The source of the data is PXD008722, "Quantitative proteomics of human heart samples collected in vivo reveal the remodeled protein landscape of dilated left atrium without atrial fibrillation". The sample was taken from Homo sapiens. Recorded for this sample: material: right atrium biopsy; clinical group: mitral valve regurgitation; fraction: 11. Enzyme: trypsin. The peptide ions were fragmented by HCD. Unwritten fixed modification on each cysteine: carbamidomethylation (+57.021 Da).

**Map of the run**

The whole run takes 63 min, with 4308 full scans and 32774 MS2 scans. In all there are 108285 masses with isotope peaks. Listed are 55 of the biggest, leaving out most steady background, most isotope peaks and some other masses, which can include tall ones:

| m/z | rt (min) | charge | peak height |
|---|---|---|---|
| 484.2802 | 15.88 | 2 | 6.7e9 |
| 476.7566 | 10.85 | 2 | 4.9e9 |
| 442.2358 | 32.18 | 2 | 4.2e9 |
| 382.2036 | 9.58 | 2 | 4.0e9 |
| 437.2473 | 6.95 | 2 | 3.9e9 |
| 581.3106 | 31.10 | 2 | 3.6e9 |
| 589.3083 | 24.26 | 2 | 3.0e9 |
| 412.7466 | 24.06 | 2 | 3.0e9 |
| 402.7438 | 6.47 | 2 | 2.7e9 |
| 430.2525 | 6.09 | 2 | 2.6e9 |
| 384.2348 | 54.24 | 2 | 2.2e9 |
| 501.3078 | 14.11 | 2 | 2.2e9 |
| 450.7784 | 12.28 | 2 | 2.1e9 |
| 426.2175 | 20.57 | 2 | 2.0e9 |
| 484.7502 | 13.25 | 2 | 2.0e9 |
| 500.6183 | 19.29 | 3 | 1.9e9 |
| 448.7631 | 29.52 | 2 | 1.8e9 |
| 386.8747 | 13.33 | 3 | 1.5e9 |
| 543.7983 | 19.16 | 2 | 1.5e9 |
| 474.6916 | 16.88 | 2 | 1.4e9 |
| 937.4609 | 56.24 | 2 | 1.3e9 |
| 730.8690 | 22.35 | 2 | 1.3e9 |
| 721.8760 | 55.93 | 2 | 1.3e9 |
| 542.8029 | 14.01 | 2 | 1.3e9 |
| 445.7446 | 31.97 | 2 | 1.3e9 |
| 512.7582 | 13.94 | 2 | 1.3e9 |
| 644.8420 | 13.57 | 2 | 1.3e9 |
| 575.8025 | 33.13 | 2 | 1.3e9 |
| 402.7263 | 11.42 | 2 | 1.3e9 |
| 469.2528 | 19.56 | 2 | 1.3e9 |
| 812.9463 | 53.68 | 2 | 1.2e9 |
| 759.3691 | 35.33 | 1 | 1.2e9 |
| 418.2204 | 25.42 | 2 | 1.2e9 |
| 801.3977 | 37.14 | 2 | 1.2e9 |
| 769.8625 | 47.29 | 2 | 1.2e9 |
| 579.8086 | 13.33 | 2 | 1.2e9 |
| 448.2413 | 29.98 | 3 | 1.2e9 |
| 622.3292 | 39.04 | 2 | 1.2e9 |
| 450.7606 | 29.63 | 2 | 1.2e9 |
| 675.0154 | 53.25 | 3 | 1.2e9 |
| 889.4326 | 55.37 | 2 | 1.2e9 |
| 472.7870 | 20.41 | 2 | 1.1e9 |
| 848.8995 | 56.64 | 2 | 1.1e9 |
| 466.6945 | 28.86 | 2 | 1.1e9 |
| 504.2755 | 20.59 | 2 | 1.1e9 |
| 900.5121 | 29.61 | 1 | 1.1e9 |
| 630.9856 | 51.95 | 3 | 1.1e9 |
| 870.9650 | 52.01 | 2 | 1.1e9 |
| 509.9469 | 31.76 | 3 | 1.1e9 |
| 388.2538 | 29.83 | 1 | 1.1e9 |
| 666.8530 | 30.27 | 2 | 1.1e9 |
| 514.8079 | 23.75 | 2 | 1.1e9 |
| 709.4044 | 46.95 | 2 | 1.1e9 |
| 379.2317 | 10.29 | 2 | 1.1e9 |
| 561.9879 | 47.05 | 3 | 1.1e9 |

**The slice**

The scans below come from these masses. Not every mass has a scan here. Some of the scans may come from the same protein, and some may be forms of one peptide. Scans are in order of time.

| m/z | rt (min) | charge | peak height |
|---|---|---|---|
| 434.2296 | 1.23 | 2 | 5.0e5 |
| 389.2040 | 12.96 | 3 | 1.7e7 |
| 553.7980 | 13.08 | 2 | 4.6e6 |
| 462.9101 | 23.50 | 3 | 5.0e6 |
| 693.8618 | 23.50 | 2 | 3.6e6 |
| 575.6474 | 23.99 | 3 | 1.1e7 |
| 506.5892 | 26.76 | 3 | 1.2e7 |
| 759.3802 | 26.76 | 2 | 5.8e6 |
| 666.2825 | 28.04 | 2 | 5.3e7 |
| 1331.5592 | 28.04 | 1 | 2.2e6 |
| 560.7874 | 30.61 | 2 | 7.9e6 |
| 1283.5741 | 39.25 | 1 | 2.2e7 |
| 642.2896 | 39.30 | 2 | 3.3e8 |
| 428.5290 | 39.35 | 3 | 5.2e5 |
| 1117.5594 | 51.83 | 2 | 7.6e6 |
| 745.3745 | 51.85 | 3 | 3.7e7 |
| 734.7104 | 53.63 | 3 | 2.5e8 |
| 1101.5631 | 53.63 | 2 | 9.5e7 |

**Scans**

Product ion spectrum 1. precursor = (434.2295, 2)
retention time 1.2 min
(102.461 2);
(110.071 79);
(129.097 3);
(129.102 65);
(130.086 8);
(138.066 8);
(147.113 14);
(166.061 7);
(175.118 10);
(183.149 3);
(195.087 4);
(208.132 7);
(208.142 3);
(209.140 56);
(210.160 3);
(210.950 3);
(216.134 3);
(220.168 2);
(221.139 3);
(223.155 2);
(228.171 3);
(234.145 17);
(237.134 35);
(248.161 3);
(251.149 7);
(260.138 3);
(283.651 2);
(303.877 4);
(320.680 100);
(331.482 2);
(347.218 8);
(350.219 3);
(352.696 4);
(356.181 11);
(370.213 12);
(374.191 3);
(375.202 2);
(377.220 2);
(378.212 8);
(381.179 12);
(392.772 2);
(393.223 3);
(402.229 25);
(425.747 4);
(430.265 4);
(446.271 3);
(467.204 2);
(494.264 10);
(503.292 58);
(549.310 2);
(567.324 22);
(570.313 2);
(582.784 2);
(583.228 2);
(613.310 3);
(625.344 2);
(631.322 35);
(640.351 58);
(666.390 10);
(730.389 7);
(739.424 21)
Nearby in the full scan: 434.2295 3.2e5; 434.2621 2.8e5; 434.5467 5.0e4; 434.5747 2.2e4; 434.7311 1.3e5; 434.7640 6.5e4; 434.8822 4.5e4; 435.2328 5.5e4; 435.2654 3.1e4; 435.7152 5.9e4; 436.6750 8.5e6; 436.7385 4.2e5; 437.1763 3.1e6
Proposed peptide: HVHLM(ox)SK
How sure: 99%
Runners-up: none close
Protein: 1-phosphatidylinositol 4,5-bisphosphate phosphodiesterase delta-1 (PLCD1, P51178)
Identified fragments: 110.071 = imm H; 129.102 = y1-18; 130.086 = y1-17; 147.113 = y1; 209.140 = a2; 216.134 = y2-18; 234.145 = y2; 237.134 = b2; 350.219 = int VHL; 356.181 = b3-18; 374.191 = b3; 381.179 = y3; 402.229 = prec-64^2+; 430.265 = y4-64; 494.264 = y4; 567.324 = y5-64; 570.313 = b5-64; 613.310 = y5-18; 631.322 = y5; 666.390 = y6-64; 730.389 = y6

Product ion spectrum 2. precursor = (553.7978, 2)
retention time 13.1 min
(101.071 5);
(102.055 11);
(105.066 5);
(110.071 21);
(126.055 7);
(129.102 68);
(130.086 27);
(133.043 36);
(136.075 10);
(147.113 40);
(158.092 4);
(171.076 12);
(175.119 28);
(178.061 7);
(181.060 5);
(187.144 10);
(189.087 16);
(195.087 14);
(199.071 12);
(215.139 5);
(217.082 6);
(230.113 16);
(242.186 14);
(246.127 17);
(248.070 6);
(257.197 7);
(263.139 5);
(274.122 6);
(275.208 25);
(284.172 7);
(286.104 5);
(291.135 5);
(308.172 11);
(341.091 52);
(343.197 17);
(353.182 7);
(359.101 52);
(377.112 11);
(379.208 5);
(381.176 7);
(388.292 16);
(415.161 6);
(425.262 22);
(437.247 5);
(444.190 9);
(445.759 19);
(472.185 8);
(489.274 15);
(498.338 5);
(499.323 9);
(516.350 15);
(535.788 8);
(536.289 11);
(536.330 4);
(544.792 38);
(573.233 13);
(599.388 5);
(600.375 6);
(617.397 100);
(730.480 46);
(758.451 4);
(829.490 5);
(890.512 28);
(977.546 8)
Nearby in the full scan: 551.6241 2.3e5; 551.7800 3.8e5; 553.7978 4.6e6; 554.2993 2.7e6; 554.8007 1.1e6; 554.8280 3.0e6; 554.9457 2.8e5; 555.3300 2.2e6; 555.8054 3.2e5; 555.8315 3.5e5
Proposed peptide: ESCITQLKK
How sure: 99%
Runners-up: none close
Protein: Golgin subfamily A member 4 (GOLGA4, Q13439)
Identified fragments: 101.071 = imm Q; 102.055 = a1; 129.102 = y1-18; 130.086 = y1-17; 133.043 = imm C(cam); 147.113 = y1; 187.144 = int IT-28; 189.087 = a2; 199.071 = b2-18; 215.139 = int IT; 217.082 = b2; 230.113 = int TQ; 242.186 = int LK; 246.127 = int CI-28; 248.070 = int SC; 257.197 = y2-18; 274.122 = int CI; 275.208 = y2; 343.197 = int ITQ; 359.101 = b3-18; 377.112 = b3; 388.292 = y3; 437.247 = y7-17^2+; 445.759 = y7^2+; 472.185 = b4-18; 489.274 = y8^2+; 498.338 = y4-18; 499.323 = y4-17; 516.350 = y4; 544.792 = prec-18^2+; 573.233 = b5-18; 599.388 = y5-18; 600.375 = y5-17; 617.397 = y5; 730.480 = y6; 890.512 = y7; 977.546 = y8

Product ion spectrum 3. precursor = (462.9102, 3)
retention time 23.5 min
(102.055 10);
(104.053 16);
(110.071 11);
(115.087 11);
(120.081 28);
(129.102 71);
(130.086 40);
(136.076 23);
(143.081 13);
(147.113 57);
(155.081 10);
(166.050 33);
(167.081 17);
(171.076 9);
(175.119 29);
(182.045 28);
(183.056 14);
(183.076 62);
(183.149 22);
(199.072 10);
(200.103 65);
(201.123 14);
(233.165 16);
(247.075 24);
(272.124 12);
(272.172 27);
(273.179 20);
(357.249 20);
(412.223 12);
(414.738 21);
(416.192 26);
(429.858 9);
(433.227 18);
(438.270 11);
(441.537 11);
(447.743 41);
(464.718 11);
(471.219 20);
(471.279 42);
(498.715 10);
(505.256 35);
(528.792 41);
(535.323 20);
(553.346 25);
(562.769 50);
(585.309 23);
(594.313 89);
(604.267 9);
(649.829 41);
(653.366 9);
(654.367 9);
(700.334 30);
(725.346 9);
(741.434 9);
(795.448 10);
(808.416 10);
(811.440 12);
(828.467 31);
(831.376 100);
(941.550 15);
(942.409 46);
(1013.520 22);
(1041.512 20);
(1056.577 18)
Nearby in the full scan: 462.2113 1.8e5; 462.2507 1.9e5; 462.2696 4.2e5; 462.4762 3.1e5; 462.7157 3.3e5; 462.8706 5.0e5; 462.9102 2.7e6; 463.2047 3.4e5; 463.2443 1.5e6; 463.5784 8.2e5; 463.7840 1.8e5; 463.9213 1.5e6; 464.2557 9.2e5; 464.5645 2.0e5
Proposed peptide: AQMDLSGRGNPIK
How sure: 99%
Runners-up: none close
Protein: Coagulation factor XIII A chain (F13A1, P00488)
Identified fragments: 104.053 = imm M; 129.102 = y1-18; 130.086 = y1-17; 147.113 = y1; 183.076 = b2-17; 200.103 = b2; 357.249 = y3; 414.738 = y8^2+; 471.279 = y9^2+; 528.792 = y10^2+; 585.309 = y11-18^2+; 594.313 = y11^2+; 649.829 = y12-17^2+; 741.434 = y7; 811.440 = y8-17; 828.467 = y8; 941.550 = y9; 1056.577 = y10

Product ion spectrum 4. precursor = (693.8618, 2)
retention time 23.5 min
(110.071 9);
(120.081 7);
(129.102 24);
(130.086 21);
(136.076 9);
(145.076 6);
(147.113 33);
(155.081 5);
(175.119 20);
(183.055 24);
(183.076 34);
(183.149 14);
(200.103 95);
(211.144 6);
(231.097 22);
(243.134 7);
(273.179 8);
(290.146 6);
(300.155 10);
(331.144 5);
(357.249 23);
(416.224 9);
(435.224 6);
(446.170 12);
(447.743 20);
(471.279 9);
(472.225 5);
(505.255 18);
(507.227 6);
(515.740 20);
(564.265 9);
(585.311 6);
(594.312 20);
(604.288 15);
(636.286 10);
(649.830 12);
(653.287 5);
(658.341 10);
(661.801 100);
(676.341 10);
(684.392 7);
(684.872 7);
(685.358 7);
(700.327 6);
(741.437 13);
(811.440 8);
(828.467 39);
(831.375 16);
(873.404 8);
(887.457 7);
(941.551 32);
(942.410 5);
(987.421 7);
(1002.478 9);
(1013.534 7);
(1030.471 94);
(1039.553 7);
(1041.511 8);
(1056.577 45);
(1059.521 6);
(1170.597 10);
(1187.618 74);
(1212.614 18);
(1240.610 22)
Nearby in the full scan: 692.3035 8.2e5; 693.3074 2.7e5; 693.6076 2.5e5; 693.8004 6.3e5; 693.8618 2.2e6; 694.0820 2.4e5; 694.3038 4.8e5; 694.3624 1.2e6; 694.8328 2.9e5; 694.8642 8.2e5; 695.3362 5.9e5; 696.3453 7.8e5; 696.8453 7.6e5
The same neutral mass as scan 3, at another charge and at about the same time. Recurring here: scan 3's y1, y3, y7, y8, y9, y9^2+, y10 and y11^2+.
Proposed peptide: AQMDLSGRGNPIK
How sure: 99%
Runners-up: none close
Protein: Coagulation factor XIII A chain (F13A1, P00488)
Identified fragments: 129.102 = y1-18; 130.086 = y1-17; 147.113 = y1; 183.076 = b2-17; 183.149 = int PI-28; 200.103 = b2; 211.144 = int PI; 331.144 = b3; 357.249 = y3; 446.170 = b4; 471.279 = y9^2+; 507.227 = b10-17^2+; 515.740 = b10^2+; 564.265 = b11^2+; 585.311 = y11-18^2+; 594.312 = y11^2+; 649.830 = y12-17^2+; 658.341 = y12^2+; 741.437 = y7; 811.440 = y8-17; 828.467 = y8; 941.551 = y9; 1002.478 = a10; 1030.471 = b10; 1039.553 = y10-17; 1056.577 = y10; 1170.597 = y11-17; 1187.618 = y11; 1212.614 = a12; 1240.610 = b12

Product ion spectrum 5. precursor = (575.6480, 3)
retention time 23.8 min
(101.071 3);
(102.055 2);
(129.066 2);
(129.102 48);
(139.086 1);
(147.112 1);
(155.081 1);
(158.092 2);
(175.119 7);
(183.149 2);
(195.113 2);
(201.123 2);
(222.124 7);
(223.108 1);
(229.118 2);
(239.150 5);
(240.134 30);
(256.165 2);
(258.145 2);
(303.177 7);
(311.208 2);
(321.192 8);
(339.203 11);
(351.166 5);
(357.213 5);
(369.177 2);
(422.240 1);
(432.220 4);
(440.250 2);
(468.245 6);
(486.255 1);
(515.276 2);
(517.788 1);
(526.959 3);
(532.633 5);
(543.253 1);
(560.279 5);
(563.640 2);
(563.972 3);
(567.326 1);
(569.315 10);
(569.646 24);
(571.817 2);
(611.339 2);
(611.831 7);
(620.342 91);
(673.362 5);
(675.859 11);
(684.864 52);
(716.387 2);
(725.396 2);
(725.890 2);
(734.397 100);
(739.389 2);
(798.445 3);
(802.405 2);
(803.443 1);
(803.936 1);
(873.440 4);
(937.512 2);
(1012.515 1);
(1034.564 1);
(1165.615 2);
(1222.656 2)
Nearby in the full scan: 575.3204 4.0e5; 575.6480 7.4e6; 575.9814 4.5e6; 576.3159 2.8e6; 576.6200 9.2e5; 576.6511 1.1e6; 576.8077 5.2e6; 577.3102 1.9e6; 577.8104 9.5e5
Proposed peptide: Q(deam)KVEPLRAELQEGAR
How sure: 99%
Runners-up: none close
Protein: Apolipoprotein A-I (APOA1, P02647)
Identified fragments: 101.071 = imm Q; 102.055 = a1; 129.066 = int GA; 158.092 = y1-17; 175.119 = y1; 201.123 = int VE-28; 229.118 = int VE; 240.134 = b2-18; 258.145 = b2; 303.177 = y3; 339.203 = b3-18; 357.213 = b3; 432.220 = y4; 468.245 = b4-18; 486.255 = b4; 515.276 = y9^2+; 517.788 = b9-18^2+; 532.633 = y14^3+; 543.253 = y5-17; 560.279 = y5; 567.326 = int PLRAE; 569.646 = prec-18^3+; 571.817 = y10^2+; 611.339 = y11-18^2+; 611.831 = y11-17^2+; 620.342 = y11^2+; 673.362 = y6; 675.859 = y12-18^2+; 684.864 = y12^2+; 725.396 = y13-18^2+; 725.890 = y13-17^2+; 734.397 = y13^2+; 798.445 = y14^2+; 802.405 = y7; 873.440 = y8; 1012.515 = y9-17; 1034.564 = b9-18; 1222.656 = y11-17

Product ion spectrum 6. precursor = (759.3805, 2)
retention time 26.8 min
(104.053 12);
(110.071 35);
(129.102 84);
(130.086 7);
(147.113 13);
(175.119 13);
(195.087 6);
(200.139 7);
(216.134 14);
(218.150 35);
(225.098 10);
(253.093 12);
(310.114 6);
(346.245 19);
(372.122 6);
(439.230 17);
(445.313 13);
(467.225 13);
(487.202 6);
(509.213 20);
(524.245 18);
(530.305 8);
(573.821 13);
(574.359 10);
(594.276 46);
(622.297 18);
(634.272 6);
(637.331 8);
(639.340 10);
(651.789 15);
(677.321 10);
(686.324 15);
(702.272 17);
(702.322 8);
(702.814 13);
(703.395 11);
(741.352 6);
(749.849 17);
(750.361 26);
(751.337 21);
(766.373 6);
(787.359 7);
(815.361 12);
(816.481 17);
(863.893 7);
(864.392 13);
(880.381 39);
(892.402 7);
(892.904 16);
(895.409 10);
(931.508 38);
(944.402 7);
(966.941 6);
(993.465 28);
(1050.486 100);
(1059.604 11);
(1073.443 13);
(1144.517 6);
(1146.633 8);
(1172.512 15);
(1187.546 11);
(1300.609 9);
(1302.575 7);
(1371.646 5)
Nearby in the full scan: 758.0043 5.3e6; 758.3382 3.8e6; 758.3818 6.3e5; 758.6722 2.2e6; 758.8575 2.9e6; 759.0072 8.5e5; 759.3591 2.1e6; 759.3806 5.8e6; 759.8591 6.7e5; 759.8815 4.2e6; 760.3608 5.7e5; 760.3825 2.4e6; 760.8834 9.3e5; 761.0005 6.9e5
Proposed peptide: (pyro)-QEMSKDLEEVKAK
How sure: 99%
Runners-up: none close
Protein: Apolipoprotein A-I (APOA1, P02647)
Identified fragments: 104.053 = imm M; 129.102 = y1-18; 130.086 = y1-17; 147.113 = y1; 200.139 = y2-18; 218.150 = y2; 346.245 = y3; 372.122 = b3; 445.313 = y4; 487.202 = int DLEE; 530.305 = y9^2+; 573.821 = y10^2+; 574.359 = y5; 639.340 = y11^2+; 677.321 = b12-18^2+; 686.324 = b12^2+; 702.272 = b6; 703.395 = y6; 787.359 = a7; 815.361 = b7; 816.481 = y7; 931.508 = y8; 944.402 = b8; 1059.604 = y9; 1073.443 = b9; 1144.517 = a10; 1146.633 = y10; 1172.512 = b10; 1300.609 = b11; 1371.646 = b12
Probably mixed in: LTDHGLEEISSCR (2+), giving 175.119 = y1; 467.225 = b4; 509.213 = y4; 524.245 = b5; 622.297 = y5; 637.331 = b6; 751.337 = y6; 766.373 = b7; 880.381 = y7; 895.409 = b8; 993.465 = y8; 1050.486 = y9; 1187.546 = y10; 1302.575 = y11

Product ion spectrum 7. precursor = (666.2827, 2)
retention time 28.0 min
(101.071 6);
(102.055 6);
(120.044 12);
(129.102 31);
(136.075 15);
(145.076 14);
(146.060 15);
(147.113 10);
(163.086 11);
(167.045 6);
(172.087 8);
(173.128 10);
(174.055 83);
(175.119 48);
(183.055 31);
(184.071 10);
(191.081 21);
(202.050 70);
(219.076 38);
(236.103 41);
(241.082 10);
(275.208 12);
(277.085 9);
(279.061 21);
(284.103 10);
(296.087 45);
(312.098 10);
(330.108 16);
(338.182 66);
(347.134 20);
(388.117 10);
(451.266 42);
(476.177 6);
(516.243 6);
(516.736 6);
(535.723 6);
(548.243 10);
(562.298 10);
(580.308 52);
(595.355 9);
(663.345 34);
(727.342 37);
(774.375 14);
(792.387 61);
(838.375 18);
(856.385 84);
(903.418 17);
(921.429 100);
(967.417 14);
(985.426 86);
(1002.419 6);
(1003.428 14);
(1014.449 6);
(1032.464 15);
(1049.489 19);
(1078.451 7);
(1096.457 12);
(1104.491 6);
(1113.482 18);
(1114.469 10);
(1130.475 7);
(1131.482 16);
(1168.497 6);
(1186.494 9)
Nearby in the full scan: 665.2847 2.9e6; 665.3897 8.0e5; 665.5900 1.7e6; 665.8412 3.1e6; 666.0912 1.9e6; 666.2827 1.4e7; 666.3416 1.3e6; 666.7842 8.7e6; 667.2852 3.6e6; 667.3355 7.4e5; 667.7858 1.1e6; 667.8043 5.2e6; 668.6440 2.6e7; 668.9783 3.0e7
Proposed peptide: W(diox)QEEM(ox)ELYR
How sure: 90%
Runners-up: none close
Protein: Apolipoprotein A-I (APOA1, P02647)
Identified fragments: 101.071 = imm Q; 102.055 = imm E; 136.075 = imm Y; 175.119 = y1; 191.081 = a1; 330.108 = b2-17; 338.182 = y2; 347.134 = b2; 451.266 = y3; 476.177 = b3; 548.243 = y8-18^2+; 562.298 = y4-18; 580.308 = y4; 663.345 = y5-64; 727.342 = y5; 792.387 = y6-64; 838.375 = y6-18; 856.385 = y6; 921.429 = y7-64; 967.417 = y7-18; 985.426 = y7; 1049.489 = y8-64; 1096.457 = y8-17; 1113.482 = y8

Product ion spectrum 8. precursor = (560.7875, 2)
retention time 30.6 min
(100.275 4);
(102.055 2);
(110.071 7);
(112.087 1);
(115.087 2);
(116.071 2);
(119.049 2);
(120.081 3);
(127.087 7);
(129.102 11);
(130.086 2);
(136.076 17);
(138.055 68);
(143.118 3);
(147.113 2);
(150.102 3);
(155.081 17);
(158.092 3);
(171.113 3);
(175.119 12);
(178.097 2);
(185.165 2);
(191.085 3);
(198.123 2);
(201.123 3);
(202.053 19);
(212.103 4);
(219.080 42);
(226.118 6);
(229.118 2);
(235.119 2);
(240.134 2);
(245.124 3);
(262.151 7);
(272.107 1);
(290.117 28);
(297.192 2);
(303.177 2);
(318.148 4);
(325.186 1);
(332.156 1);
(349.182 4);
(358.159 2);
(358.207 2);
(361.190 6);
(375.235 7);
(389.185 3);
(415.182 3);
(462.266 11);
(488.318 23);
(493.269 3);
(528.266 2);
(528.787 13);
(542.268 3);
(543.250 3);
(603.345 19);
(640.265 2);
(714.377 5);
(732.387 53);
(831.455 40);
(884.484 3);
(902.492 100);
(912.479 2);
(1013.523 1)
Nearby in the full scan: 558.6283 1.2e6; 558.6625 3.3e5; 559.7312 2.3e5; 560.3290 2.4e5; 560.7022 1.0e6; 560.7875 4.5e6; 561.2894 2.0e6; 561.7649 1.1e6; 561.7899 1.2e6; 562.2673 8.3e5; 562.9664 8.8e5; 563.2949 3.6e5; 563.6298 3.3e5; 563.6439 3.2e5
Proposed peptide: AM(ox)AVEDIISR
How sure: 99%
Runners-up: none close
Protein: Complement component C8 alpha chain (C8A, P07357)
Identified fragments: 102.055 = imm E; 112.087 = imm R-17; 143.118 = int AV-28; 155.081 = b2-64; 158.092 = y1-17; 171.113 = int AV; 175.119 = y1; 191.085 = a2; 201.123 = int IS; 219.080 = b2; 226.118 = b3-64; 229.118 = int VE; 245.124 = y2-17; 262.151 = y2; 272.107 = b3-18; 290.117 = b3; 318.148 = int M(ox)AV; 325.186 = b4-64; 358.159 = int EDI; 358.207 = y3-17; 361.190 = a4; 375.235 = y3; 389.185 = b4; 415.182 = int AVED; 488.318 = y4; 528.787 = prec-64^2+; 603.345 = y5; 714.377 = y6-18; 732.387 = y6; 831.455 = y7; 884.484 = y8-18; 902.492 = y8

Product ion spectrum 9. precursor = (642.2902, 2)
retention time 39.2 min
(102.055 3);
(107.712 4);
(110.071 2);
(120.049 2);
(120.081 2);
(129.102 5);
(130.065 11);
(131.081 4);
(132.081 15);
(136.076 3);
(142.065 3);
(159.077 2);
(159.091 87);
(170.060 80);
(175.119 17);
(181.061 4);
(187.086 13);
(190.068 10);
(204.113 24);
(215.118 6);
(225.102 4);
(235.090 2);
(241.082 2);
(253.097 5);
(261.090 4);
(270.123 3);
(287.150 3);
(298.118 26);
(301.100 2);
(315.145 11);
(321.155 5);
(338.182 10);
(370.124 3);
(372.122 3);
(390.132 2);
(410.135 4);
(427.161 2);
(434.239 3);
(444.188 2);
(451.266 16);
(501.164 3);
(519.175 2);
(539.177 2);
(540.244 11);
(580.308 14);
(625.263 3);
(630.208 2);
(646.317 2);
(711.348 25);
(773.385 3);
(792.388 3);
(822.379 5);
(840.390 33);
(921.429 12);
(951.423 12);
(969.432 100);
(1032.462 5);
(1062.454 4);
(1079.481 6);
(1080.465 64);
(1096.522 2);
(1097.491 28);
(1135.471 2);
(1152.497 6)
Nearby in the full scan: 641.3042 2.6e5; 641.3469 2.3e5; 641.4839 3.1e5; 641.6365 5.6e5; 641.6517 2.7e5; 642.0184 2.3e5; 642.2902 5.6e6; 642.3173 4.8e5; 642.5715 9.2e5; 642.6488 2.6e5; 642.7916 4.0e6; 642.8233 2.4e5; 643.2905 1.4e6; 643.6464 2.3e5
Relative to scan 7, this peptide measures about 47.98 Da lighter. Recurring here: that scan's y1, y2, y3 and y4.
Proposed peptide: WQEEMELYR
How sure: 99%
Runners-up: none close
Protein: Apolipoprotein A-I (APOA1, P02647)
Identified fragments: 102.055 = imm E; 136.076 = imm Y; 159.091 = imm W; 175.119 = y1; 261.090 = int EM; 287.150 = a2; 298.118 = b2-17; 315.145 = b2; 321.155 = y2-17; 338.182 = y2; 372.122 = int EEM-18; 390.132 = int EEM; 427.161 = b3-17; 434.239 = y3-17; 444.188 = b3; 451.266 = y3; 519.175 = int EEME; 540.244 = y8-18^2+; 580.308 = y4; 711.348 = y5; 822.379 = y6-18; 840.390 = y6; 951.423 = y7-18; 969.432 = y7; 1079.481 = y8-18; 1080.465 = y8-17; 1097.491 = y8

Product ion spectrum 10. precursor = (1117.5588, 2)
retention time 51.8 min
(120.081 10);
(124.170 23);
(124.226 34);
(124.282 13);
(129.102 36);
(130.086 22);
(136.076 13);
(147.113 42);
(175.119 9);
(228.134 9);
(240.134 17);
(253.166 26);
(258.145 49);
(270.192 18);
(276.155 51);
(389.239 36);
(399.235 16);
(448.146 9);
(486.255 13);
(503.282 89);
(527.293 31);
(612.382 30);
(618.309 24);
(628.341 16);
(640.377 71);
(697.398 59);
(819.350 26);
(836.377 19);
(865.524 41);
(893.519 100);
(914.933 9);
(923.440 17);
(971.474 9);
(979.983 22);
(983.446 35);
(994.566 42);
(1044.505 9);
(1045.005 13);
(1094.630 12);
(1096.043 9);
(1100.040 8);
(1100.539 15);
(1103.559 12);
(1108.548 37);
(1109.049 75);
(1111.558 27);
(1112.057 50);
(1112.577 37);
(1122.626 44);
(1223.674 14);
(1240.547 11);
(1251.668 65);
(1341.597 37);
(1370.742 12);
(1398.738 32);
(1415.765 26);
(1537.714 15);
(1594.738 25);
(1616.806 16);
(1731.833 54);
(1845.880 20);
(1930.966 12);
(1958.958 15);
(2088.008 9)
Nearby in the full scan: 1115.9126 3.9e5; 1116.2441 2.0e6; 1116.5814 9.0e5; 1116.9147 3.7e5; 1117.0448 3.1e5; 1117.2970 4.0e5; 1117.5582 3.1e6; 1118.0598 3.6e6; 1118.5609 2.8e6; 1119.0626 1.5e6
Proposed peptide: LREQLGPVTQEFW(diox)DNLEK
How sure: 90%
Runners-up: none close
Protein: Apolipoprotein A-I (APOA1, P02647)
Identified fragments: 120.081 = imm F; 129.102 = y1-18; 130.086 = y1-17; 147.113 = y1; 228.134 = int NL; 253.166 = b2-17; 258.145 = y2-18; 270.192 = b2; 276.155 = y2; 389.239 = y3; 399.235 = b3; 448.146 = int W(diox)DN; 486.255 = y4-17; 503.282 = y4; 527.293 = b4; 612.382 = a5; 618.309 = y5; 640.377 = b5; 697.398 = b6; 819.350 = y6-17; 836.377 = y6; 865.524 = a8; 893.519 = b8; 914.933 = b15-17^2+; 923.440 = b15^2+; 971.474 = b16-17^2+; 979.983 = b16^2+; 983.446 = y7; 994.566 = b9; 1044.505 = b17^2+; 1045.005 = b17^2+ 13C; 1094.630 = a10; 1108.548 = prec-18^2+; 1109.049 = prec-17^2+; 1122.626 = b10; 1223.674 = a11; 1240.547 = y9; 1251.668 = b11; 1341.597 = y10; 1370.742 = a12; 1398.738 = b12; 1537.714 = y12; 1594.738 = y13; 1616.806 = b13; 1731.833 = b14; 1845.880 = b15; 1930.966 = a16; 1958.958 = b16; 2088.008 = b17

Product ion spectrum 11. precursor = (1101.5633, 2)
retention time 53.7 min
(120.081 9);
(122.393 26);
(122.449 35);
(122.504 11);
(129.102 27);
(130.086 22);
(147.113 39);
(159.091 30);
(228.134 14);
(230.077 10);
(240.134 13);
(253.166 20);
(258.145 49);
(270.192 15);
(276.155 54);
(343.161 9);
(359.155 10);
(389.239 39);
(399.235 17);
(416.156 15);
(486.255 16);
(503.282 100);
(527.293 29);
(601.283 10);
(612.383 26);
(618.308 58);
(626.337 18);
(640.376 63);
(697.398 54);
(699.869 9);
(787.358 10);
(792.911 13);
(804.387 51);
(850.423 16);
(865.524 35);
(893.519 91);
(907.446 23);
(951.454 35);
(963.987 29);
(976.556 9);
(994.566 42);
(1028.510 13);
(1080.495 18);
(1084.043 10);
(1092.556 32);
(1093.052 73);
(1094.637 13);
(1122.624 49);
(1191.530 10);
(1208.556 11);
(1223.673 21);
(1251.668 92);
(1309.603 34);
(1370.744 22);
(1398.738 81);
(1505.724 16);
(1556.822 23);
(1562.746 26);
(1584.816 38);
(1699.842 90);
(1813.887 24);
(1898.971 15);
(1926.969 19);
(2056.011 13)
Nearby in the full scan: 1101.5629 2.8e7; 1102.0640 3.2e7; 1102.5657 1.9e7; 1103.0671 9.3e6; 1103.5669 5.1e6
Compared with scan 10, the neutral mass is about 31.99 Da lighter. Shared peaks include that scan's b10, b11, b12, y1, y2, y3, y4 and y5. Shifted by that mass, divided by the ion's charge: that scan's b13 to 1584.816, b14 to 1699.842, b15 to 1813.887, b15^2+ to 907.446, b16 to 1926.969.
Proposed peptide: LREQLGPVTQEFWDNLEK
How sure: 99%
Runners-up: none close
Protein: Apolipoprotein A-I (APOA1, P02647)
Identified fragments: 120.081 = imm F; 129.102 = y1-18; 130.086 = y1-17; 147.113 = y1; 159.091 = imm W; 228.134 = int NL; 230.077 = int DN; 253.166 = b2-17; 258.145 = y2-18; 270.192 = b2; 276.155 = y2; 343.161 = int DNL; 359.155 = int TQE; 389.239 = y3; 399.235 = b3; 416.156 = int WDN; 486.255 = y4-17; 503.282 = y4; 527.293 = b4; 601.283 = y5-17; 612.383 = a5; 618.308 = y5; 626.337 = b11^2+; 640.376 = b5; 697.398 = b6; 699.869 = b12^2+; 787.358 = y6-17; 792.911 = b13^2+; 804.387 = y6; 850.423 = b14^2+; 865.524 = a8; 893.519 = b8; 907.446 = b15^2+; 951.454 = y7; 963.987 = b16^2+; 976.556 = b9-18; 994.566 = b9; 1028.510 = b17^2+; 1080.495 = y8; 1092.556 = prec-18^2+; 1093.052 = prec-17^2+; 1094.637 = a10; 1122.624 = b10; 1191.530 = y9-17; 1208.556 = y9; 1223.673 = a11; 1251.668 = b11; 1309.603 = y10; 1370.744 = a12; 1398.738 = b12; 1505.724 = y12; 1556.822 = a13; 1562.746 = y13; 1584.816 = b13; 1699.842 = b14; 1813.887 = b15; 1898.971 = a16; 1926.969 = b16; 2056.011 = b17

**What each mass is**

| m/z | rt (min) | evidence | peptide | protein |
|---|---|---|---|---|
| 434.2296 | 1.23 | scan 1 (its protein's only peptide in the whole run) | HVHLM(ox)SK | PLCD1 (rests on one peptide) |
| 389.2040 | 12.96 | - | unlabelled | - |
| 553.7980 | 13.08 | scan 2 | ESCITQLKK | GOLGA4 |
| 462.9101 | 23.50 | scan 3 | AQMDLSGRGNPIK | F13A1 |
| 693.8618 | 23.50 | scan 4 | AQMDLSGRGNPIK | F13A1 |
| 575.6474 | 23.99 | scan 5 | Q(deam)KVEPLRAELQEGAR | APOA1 |
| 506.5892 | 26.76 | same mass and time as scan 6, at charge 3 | (pyro)-QEMSKDLEEVKAK | APOA1 |
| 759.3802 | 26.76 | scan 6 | (pyro)-QEMSKDLEEVKAK | APOA1 |
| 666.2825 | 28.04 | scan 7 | W(diox)QEEM(ox)ELYR | APOA1 |
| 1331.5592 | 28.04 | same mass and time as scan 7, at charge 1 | W(diox)QEEM(ox)ELYR | APOA1 |
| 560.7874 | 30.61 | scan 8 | AM(ox)AVEDIISR | C8A |
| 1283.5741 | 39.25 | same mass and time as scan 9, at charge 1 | WQEEMELYR | APOA1 |
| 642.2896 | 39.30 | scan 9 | WQEEMELYR | APOA1 |
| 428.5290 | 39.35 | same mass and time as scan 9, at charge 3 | WQEEMELYR | APOA1 |
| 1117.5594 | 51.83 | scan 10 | LREQLGPVTQEFW(diox)DNLEK | APOA1 |
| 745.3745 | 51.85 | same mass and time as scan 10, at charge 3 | LREQLGPVTQEFW(diox)DNLEK | APOA1 |
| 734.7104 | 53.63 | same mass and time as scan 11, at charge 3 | LREQLGPVTQEFWDNLEK | APOA1 |
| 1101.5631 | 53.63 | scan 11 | LREQLGPVTQEFWDNLEK | APOA1 |

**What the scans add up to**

- Scans 5, 6, 7, 9, 10 and 11: 4 peptides of Apolipoprotein A-I (APOA1, P02647). These scans cover residues 84-101, 108-120 and 132-155 of its 267 residues.